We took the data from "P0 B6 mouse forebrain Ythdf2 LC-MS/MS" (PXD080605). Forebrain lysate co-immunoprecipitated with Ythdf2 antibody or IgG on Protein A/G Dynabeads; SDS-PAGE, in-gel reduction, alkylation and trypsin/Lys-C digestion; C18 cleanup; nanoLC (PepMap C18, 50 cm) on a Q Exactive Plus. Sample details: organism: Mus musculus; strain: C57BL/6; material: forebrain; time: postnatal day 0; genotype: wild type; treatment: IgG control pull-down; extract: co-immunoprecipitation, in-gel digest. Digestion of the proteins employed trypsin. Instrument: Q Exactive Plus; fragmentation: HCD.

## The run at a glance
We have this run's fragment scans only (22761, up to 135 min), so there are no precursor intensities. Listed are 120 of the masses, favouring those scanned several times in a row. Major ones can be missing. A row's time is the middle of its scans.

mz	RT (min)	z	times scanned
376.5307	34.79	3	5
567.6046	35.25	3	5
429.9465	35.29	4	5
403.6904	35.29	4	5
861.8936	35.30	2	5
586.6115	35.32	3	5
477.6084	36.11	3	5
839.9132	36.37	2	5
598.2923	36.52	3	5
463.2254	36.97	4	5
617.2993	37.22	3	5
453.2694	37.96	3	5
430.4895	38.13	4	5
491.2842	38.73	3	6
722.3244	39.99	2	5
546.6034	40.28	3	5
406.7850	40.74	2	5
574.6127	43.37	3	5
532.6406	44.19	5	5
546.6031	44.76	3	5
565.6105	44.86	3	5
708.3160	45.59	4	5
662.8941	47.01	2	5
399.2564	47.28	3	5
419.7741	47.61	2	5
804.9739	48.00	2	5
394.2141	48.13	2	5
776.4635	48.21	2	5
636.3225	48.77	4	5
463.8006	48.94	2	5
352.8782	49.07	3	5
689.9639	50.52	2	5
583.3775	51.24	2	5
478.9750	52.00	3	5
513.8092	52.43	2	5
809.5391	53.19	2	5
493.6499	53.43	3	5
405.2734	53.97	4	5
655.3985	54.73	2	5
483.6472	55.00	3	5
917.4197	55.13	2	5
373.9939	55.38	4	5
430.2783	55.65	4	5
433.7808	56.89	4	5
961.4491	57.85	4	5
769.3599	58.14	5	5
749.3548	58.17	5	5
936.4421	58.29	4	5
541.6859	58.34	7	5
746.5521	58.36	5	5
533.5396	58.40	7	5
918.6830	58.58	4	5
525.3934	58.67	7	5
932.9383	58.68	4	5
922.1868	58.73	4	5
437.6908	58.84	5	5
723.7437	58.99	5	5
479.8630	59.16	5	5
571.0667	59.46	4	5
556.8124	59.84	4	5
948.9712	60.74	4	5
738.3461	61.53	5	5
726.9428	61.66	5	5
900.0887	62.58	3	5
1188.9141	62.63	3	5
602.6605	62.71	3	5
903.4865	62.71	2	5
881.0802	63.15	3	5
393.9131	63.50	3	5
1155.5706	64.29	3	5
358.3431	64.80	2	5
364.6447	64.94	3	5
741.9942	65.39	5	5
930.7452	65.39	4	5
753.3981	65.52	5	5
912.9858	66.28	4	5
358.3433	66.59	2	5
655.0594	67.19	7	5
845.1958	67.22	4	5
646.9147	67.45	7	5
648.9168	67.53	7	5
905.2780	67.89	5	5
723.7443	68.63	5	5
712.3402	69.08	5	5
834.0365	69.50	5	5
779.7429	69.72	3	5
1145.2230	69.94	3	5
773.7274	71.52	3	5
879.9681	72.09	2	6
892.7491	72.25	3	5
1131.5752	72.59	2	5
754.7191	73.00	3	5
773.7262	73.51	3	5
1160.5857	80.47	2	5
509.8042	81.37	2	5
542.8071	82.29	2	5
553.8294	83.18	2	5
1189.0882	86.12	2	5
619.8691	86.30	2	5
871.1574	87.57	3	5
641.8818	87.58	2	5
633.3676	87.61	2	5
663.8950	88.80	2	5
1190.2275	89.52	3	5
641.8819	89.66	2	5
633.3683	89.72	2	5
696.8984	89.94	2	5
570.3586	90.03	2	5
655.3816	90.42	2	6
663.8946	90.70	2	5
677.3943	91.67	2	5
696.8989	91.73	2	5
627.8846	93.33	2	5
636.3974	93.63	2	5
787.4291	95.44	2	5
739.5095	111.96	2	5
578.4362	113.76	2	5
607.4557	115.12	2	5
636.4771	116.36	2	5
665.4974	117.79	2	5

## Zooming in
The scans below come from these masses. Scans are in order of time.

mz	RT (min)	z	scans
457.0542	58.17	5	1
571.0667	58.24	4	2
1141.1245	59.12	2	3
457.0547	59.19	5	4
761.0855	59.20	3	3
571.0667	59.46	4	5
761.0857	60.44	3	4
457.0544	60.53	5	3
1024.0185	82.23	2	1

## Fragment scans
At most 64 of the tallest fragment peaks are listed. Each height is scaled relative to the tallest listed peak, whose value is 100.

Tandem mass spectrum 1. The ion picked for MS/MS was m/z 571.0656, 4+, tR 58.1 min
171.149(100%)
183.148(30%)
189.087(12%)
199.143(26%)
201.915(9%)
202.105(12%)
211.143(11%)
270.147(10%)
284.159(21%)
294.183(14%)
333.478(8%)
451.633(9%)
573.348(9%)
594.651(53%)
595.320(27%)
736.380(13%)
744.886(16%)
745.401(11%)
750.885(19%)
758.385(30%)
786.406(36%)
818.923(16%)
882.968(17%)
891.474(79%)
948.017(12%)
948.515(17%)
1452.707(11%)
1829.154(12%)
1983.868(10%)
Assignment: VVSTLPIAH(+57.02)QDWLRGKEFK [very weak]; else VVSTLPIAHQD(+57.02)WLRGKEFK [very weak]; else VVSTLPIAHQDWLRGKE(+57.02)FK [very weak]
The doubt is over which residue is modified.
Annotated peaks for the first candidate: a2 171.149, y14^2 891.474, y14^3 594.651, y12^2 786.406, int(LP-CO) 183.148, b2 199.143, y11^2 750.885, y15^2 13C 948.515, y14-NH3^2 882.968, y2 294.183, y15^2 948.017, int(ST) 189.087, int(LP) 211.143

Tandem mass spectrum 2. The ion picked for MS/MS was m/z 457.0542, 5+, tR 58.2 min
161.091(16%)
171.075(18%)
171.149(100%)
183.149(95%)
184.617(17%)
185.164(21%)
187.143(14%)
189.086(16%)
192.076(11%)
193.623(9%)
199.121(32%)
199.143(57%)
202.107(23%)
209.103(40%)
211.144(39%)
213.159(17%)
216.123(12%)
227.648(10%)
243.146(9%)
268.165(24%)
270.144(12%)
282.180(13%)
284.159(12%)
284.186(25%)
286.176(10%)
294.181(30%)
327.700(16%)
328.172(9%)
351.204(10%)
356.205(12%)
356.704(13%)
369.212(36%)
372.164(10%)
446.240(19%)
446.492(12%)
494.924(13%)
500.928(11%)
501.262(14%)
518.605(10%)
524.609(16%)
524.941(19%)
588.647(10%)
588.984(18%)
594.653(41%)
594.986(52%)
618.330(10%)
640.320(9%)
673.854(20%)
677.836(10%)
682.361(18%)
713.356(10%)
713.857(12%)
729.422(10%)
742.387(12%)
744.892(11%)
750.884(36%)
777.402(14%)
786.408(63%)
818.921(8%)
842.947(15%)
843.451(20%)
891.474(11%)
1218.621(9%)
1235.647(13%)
Assignment: VVSTLPIAHQD(+57.02)WLRGKEFK [very weak]; else VVSTLPIAHQDWLRGKE(+57.02)FK [very weak]; else VVSTLPIAHQDWLRGK(+57.02)EFK [very weak]
The doubt is over which residue is modified.
Annotated peaks for the first candidate: a2 171.149, int(LP-CO) 183.149, y12^2 786.408, b2 199.143, y14^3 13C 594.986, y14^3 594.653, int(AH) 209.103, int(LP) 211.144, y11^2 750.884, b4-H2O 369.212, y2 294.181, b3-H2O 268.165, y13^2 13C 843.451, y12^3 13C 524.941, int(ST-H2O) 171.075, y10^2 682.361, y12^3 524.609, int(ST) 189.086, int(ST-CO) 161.091, y13^2 842.947, y12-H2O^2 777.402, y11^3 13C 501.262, int(PIA) 282.180, y9 1235.647, y11^3 500.928, y14^2 891.474, y9^2 618.330, b3 286.176, y9-NH3 1218.621

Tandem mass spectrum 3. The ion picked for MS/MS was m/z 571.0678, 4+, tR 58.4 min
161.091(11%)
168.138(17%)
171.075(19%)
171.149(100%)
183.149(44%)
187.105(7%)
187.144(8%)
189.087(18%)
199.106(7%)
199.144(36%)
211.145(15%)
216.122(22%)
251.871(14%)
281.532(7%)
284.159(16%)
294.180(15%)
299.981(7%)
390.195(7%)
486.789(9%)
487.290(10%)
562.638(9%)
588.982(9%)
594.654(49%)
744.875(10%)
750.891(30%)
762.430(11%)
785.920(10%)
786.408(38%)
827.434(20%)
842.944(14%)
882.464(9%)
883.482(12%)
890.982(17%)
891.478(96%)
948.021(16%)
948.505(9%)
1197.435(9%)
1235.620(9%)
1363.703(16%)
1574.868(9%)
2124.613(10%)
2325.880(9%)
Assignment: VVSTLPIAHQDWLRGKE(+57.02)FK [very weak]; else VVSTLPIAHQD(+57.02)WLRGKEFK [very weak]; else VVSTLPIAHQDWLRGK(+57.02)EFK [very weak]
The doubt is over which residue is modified.
Annotated peaks for the first candidate: a2 171.149, y14^2 891.478, y14^3 594.654, int(LP-CO) 183.149, y12^2 786.408, b2 199.144, y11^2 750.891, int(ST-H2O) 171.075, int(ST) 189.087, y10 1363.703, y15^2 948.021, y2 294.180, int(LP) 211.145, y13^2 842.944, int(ST-CO) 161.091, y14-H2O^2 882.464

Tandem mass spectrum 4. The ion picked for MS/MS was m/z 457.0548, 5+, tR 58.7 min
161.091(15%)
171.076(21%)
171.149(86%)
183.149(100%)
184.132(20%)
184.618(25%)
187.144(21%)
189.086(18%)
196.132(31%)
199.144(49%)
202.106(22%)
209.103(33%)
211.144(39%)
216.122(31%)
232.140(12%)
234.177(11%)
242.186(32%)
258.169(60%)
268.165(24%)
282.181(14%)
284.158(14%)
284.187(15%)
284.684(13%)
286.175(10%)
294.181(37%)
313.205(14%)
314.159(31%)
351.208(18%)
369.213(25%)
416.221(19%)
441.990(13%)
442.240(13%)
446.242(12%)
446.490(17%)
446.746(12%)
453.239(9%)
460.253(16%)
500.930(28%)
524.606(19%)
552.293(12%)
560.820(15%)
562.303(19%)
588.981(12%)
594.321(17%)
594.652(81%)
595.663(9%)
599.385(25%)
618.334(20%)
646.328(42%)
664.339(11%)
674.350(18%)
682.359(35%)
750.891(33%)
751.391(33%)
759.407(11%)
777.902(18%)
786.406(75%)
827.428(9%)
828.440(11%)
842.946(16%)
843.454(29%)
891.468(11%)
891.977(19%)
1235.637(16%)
Assignment: VVSTLPIAHQDWLRGKE(+57.02)FK [weak]; else VVSTLPIAHQDWLRGK(+57.02)EFK [very weak]; else VVSTLPIAHQD(+57.02)WLRGKEFK [very weak]
The doubt is over which residue is modified.
Annotated peaks for the first candidate: int(LP-CO) 183.149, a2 171.149, y14^3 594.652, y12^2 786.406, b2 199.144, int(LP) 211.144, y2 294.181, y10^2 682.359, y11^2 13C 751.391, int(AH) 209.103, y11^2 750.891, y13^2 13C 843.454, y11^3 500.930, b4-H2O 369.213, b3-H2O 268.165, int(ST-H2O) 171.076, y9^2 618.334, y14^2 13C 891.977, y13^3 562.303, y12^3 524.606, b12^2 674.350, int(ST) 189.086, y12-NH3^2 777.902, y13^2 842.946, y9 1235.637, y8^2 560.820, int(ST-CO) 161.091, int(PIA) 282.181, y8-NH3^2 552.293, y14^2 891.468, b15-H2O^2 828.440, b3 286.175

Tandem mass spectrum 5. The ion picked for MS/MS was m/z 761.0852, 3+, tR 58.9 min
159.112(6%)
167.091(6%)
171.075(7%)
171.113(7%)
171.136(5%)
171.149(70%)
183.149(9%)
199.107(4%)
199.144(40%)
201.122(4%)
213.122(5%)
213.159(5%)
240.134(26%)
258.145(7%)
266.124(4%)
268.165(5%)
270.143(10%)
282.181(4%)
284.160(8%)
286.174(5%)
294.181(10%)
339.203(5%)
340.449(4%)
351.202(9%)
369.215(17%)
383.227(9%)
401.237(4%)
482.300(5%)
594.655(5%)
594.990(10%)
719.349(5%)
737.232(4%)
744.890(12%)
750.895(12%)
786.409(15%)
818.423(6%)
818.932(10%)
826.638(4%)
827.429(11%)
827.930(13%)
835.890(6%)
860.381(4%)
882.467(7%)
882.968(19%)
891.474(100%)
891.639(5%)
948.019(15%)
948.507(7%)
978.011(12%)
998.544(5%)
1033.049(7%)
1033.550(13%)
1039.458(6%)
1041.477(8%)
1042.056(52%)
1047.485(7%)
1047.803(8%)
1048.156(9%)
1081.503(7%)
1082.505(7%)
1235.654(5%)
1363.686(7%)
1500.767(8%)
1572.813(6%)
Assignment: VVSTLPIAHQDWLRGKE(+57.02)FK [very weak]; else VVSTLPIAHQD(+57.02)WLRGKEFK [very weak]; else VVSTLPIAHQDWLRGK(+57.02)EFK [very weak]
The doubt is over which residue is modified.
Annotated peaks for the first candidate: y14^2 891.474, a2 171.149, y17^2 1042.056, b2 199.144, y14-NH3^2 882.968, b4-H2O 369.215, y12^2 786.409, y15^2 948.019, y17-NH3^2 1033.550, y11^2 750.895, y2 294.181, y11 1500.767, y14-H2O^2 882.467, y17-H2O^2 1033.049, b3-H2O 268.165, y16^2 998.544, b5-H2O 482.300, b3 286.174, y9 1235.654, int(PIA) 282.181, int(HQ) 266.124, int(VSTL) 401.237

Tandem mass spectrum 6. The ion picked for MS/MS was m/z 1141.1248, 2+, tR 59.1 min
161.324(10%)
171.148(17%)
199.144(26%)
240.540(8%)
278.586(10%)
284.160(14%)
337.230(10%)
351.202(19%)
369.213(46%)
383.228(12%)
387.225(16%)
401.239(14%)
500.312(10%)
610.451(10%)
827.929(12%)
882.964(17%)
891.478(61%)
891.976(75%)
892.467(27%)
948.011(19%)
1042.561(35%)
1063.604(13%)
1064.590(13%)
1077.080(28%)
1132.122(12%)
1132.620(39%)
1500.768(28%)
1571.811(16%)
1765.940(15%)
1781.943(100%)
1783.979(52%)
Assignment: VVSTLPIAH(+57.02)QDWLRGKEFK [very weak]; else VVSTLPIAHQD(+57.02)WLRGKEFK [very weak]
The doubt is over which residue is modified.
Annotated peaks for the first candidate: y14 1781.943, y14^2 13C 891.976, y14^2 891.478, b4-H2O 369.213, precursor-NH3^2 1132.620, y11 1500.768, b2 199.144, y15^2 948.011, a2 171.148, y14-NH3^2 882.964, y12 1571.811, b4 387.225, int(VSTL) 401.239, y8 1063.604, precursor-H2O^2 1132.122, b5 500.312

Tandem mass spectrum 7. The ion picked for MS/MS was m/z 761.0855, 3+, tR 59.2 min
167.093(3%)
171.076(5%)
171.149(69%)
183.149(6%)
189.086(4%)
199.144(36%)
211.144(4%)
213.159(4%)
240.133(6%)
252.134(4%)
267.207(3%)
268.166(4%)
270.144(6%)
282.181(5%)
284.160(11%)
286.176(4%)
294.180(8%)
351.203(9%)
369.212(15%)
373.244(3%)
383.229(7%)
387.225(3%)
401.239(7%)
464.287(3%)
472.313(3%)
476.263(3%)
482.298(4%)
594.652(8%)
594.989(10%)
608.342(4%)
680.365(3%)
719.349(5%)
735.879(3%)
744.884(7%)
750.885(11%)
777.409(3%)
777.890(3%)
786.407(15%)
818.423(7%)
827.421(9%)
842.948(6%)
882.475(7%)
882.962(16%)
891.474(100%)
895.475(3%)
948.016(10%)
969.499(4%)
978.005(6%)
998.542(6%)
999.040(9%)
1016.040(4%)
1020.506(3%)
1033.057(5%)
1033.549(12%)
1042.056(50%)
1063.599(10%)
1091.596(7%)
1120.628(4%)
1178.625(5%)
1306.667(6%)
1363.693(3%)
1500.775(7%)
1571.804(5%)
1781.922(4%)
Assignment: not identified

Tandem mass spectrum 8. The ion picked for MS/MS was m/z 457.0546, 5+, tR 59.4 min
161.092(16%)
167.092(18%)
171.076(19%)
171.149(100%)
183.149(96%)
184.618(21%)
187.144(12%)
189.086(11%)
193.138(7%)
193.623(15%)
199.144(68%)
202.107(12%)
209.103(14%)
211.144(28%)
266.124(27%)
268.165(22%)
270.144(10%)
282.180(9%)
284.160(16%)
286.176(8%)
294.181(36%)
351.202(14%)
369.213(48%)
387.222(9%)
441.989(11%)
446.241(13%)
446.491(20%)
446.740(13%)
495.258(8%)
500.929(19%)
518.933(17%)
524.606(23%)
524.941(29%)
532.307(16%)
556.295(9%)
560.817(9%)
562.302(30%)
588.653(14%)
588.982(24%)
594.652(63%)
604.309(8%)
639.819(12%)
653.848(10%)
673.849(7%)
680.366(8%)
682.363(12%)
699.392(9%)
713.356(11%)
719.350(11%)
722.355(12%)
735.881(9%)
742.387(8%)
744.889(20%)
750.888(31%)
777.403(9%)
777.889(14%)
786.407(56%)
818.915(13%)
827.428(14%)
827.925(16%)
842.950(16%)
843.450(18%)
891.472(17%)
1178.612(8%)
Assignment: VVSTLPIAH(+57.02)QDWLRGKEFK [weak]; else VVSTLPIAHQDWLRGKE(+57.02)FK [very weak]; else VVSTLPIAHQD(+57.02)WLRGKEFK [very weak]
The doubt is over which residue is modified.
Annotated peaks for the first candidate: a2 171.149, int(LP-CO) 183.149, b2 199.144, y14^3 594.652, y12^2 786.407, b4-H2O 369.213, y2 294.181, y11^2 750.888, y13^3 562.302, y12^3 13C 524.941, int(LP) 211.144, int(AH(+57.02)) 266.124, y12^3 524.606, b3-H2O 268.165, y11^3 500.929, int(ST-H2O) 171.076, y13^2 13C 843.450, y14^2 891.472, int(ST-CO) 161.092, y13^2 842.950, y8^2 532.307, y12-NH3^2 777.889, int(PIAH(+57.02)QD) 719.350, int(ST) 189.086, y10^2 653.848, y12-H2O^2 777.403, b4 387.222, int(PIA) 282.180, b3 286.176

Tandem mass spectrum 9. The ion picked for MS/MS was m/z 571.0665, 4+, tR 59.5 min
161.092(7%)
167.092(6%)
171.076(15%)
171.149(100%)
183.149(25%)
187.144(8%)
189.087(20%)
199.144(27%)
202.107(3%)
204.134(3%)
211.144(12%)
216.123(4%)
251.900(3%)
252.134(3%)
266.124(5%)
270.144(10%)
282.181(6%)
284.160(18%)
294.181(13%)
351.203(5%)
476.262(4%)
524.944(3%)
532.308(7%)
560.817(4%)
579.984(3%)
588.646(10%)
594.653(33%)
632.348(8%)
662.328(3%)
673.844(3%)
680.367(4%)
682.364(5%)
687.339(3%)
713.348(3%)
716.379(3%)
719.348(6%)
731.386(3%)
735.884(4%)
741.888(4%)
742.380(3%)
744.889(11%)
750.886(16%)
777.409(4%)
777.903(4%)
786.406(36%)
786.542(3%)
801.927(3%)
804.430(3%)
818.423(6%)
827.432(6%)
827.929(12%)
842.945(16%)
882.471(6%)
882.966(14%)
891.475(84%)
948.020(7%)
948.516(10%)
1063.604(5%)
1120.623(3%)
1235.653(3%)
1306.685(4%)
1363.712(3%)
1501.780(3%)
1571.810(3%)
Assignment: VVSTLPIAHQD(+57.02)WLRGKEFK [very weak]; else VVSTLPIAHQDWLRGKE(+57.02)FK [very weak]; else VVSTLPIAHQDWLRGK(+57.02)EFK [very weak]; else VVSTLPIAHQDWLRGKEFK(+57.02) [very weak]
The doubt is over which residue is modified.
Annotated peaks for the first candidate: a2 171.149, y14^2 891.475, y12^2 786.406, y14^3 594.653, b2 199.144, int(LP-CO) 183.149, int(ST) 189.087, y11^2 750.886, y13^2 842.945, int(ST-H2O) 171.076, y14-NH3^2 882.966, y2 294.181, int(LP) 211.144, y15^2 13C 948.516, y15^3 632.348, int(ST-CO) 161.092, y15^2 948.020, y8^2 532.308, y14-H2O^2 882.471, int(PIA) 282.181, int(PIAHQD(+57.02)) 719.348, y8 1063.604, int(HQ) 266.124, y10^2 682.364, y11-H2O^2 741.888, y12-H2O^2 777.409, y11-NH3^2 742.380, y9 1235.653, y10 1363.712, y12 1571.810, y10-NH3^2 673.844

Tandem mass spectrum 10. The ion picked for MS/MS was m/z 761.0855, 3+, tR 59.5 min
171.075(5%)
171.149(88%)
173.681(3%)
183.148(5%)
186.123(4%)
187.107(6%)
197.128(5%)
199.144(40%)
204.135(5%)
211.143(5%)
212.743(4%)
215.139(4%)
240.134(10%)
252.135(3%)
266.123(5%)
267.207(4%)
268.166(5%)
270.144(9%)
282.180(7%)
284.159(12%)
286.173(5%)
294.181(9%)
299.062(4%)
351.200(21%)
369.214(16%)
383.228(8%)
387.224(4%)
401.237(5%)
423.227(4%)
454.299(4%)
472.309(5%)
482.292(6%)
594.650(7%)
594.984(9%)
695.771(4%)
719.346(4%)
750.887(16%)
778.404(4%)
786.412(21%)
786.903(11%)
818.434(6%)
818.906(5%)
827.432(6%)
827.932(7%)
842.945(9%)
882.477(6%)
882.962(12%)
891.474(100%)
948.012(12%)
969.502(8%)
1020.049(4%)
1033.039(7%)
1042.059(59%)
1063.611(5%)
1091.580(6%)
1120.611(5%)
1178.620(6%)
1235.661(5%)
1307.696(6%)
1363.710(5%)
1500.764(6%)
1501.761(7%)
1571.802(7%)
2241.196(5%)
Assignment: VVSTLPIAHQDWLRGKEFK(+57.02) [moderate]; else VVSTLPIAHQD(+57.02)WLRGKEFK [very weak]
The doubt is over which residue is modified.
Annotated peaks for the first candidate: y14^2 891.474, a2 171.149, y17^2 1042.059, b2 199.144, y2 351.200, y12^2 786.412, b4-H2O 369.214, y11^2 750.887, y14-NH3^2 882.962, y15^2 948.012, y13^2 842.945, y12 1571.802, y11 13C 1501.761, y17-H2O^2 1033.039, int(PIA) 282.180, y11 1500.764, y1-NH3 187.107, y14-H2O^2 882.477, y18^2 1091.580, b5-H2O 482.292, int(HQ) 266.123, y10 1363.710, b3-H2O 268.166, y8 1120.611, int(LP-CO) 183.148, int(VSTL) 401.237, y9 1235.661, b3 286.173, y1 204.135, int(LP) 211.143, int(TL-H2O) 197.128, b4 387.224, y1-H2O 186.123, int(TL) 215.139

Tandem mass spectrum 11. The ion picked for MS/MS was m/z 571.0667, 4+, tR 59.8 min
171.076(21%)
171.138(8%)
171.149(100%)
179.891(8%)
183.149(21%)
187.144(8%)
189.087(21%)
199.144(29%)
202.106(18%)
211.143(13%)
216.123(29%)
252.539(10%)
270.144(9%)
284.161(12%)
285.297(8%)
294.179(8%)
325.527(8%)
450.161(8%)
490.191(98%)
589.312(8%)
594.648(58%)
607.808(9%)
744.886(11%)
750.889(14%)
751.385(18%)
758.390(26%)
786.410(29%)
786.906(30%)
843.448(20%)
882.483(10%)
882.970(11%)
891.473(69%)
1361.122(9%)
Assignment: VVSTLPIAH(+57.02)QDWLRGKEFK [very weak]; else VVSTLPIAHQDWLRGKE(+57.02)FK [very weak]; else VVSTLPIAHQD(+57.02)WLRGKEFK [very weak]
The doubt is over which residue is modified.
Annotated peaks for the first candidate: a2 171.149, y14^2 891.473, y14^3 594.648, y12^2 13C 786.906, b2 199.144, y12^2 786.410, int(ST) 189.087, int(LP-CO) 183.149, int(ST-H2O) 171.076, y11^2 13C 751.385, y11^2 750.889, int(LP) 211.143, y14-NH3^2 882.970, y14-H2O^2 882.483, y2 294.179

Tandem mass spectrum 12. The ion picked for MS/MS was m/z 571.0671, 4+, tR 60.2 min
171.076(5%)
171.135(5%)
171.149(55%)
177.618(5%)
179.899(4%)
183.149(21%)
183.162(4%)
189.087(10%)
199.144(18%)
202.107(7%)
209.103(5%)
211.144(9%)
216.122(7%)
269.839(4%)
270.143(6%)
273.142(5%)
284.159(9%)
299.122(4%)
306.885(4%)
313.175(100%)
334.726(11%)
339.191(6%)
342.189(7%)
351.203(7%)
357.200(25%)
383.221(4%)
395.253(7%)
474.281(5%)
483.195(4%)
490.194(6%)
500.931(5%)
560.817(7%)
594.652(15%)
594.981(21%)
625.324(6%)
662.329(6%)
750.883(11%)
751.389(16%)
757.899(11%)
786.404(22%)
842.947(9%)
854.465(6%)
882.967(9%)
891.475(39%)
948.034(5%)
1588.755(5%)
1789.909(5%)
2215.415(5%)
Assignment: VVSTLPIAHQDWLRGKE(+57.02)FK [very weak]; else VVSTLPIAHQDWLRGKEFK(+57.02) [very weak]; else VVSTLPIAHQDWLRGK(+57.02)EFK [very weak]
The doubt is over which residue is modified.
Annotated peaks for the first candidate: a2 171.149, y14^2 891.475, y12^2 786.404, y14^3 13C 594.981, b2 199.144, y11^2 13C 751.389, y14^3 594.652, y11^2 750.883, y14-NH3^2 882.967, y13^2 842.947, y8^2 560.817, int(PIAHQD) 662.329, y11^3 500.931

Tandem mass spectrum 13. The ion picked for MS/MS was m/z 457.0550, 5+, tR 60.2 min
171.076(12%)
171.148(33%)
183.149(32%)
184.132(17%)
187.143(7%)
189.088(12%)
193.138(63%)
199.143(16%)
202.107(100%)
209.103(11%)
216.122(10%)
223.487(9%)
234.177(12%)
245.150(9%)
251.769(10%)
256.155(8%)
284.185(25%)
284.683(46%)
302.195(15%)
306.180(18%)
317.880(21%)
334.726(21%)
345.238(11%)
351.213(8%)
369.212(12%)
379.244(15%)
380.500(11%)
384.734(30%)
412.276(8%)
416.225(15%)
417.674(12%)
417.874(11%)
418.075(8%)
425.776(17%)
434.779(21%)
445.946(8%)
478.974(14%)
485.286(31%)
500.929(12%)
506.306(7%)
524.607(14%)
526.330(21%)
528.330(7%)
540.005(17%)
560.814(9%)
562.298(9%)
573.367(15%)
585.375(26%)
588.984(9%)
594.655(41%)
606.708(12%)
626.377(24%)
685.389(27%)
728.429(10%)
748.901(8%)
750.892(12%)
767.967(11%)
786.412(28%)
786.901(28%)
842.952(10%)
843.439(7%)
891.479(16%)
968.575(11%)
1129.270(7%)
Assignment: VVSTLPIAHQDWLRGKE(+57.02)FK [very weak]; else VVSTLPIAHQDWLRGK(+57.02)EFK [very weak]
The doubt is over which residue is modified.
Annotated peaks for the first candidate: y14^3 594.655, a2 171.148, y12^2 786.412, b2 199.143, y14^2 891.479, y12^3 524.607, y11^2 750.892, b4-H2O 369.212, y11^3 500.929, y13^2 842.952, y13^3 562.298, y8^2 560.814

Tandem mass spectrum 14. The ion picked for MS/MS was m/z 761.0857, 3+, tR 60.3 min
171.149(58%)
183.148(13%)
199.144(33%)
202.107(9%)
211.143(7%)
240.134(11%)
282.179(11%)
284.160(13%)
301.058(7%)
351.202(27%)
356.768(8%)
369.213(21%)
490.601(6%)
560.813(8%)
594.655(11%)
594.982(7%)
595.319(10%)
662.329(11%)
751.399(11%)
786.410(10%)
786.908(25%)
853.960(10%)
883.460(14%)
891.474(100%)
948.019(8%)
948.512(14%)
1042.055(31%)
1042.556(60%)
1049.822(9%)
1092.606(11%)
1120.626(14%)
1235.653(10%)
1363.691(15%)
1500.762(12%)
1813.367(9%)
Assignment: VVSTLPIAHQDWLRGKEFK(+57.02) [very weak]; else VVSTLPIAHQDWLRGKE(+57.02)FK [very weak]; else VVSTLPIAHQDWLRGK(+57.02)EFK [very weak]
The doubt is over which residue is modified.
Annotated peaks for the first candidate: y14^2 891.474, y17^2 13C 1042.556, a2 171.149, b2 199.144, y17^2 1042.055, y2 351.202, b4-H2O 369.213, y8 1120.626, int(LP-CO) 183.148, y11 1500.762, int(PIA) 282.179, int(PIAHQD) 662.329, y9 1235.653, y12^2 786.410, y8^2 560.813, y15^2 948.019, int(LP) 211.143

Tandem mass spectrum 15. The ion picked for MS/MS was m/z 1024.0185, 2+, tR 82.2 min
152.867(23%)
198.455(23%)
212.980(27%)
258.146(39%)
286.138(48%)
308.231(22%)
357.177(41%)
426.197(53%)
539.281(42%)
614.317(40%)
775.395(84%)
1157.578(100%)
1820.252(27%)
Assignment: (+57.02)-DIASLGIYPAVDPLDSTSR [very weak]
Annotated peaks: y11 1157.578, y7 775.395, b4-H2O 426.197, b2 286.138, b5-H2O 539.281, b3 357.177, b6 614.317, a2 258.146

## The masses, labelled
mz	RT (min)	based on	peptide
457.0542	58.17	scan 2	VVSTLPIAHQD(+57.02)WLRGKEFK (only a guess)
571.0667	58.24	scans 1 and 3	VVSTLPIAH(+57.02)QDWLRGKEFK (only a guess)
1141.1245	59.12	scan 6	VVSTLPIAH(+57.02)QDWLRGKEFK (only a guess)
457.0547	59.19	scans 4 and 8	VVSTLPIAH(+57.02)QDWLRGKEFK (uncertain)
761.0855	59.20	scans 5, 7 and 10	VVSTLPIAHQDWLRGKEFK(+57.02) (uncertain)
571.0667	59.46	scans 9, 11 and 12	VVSTLPIAHQD(+57.02)WLRGKEFK (only a guess)
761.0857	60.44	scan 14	VVSTLPIAHQDWLRGKEFK(+57.02) (only a guess)
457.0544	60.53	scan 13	VVSTLPIAHQDWLRGKE(+57.02)FK (only a guess)
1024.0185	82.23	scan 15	(+57.02)-DIASLGIYPAVDPLDSTSR (only a guess)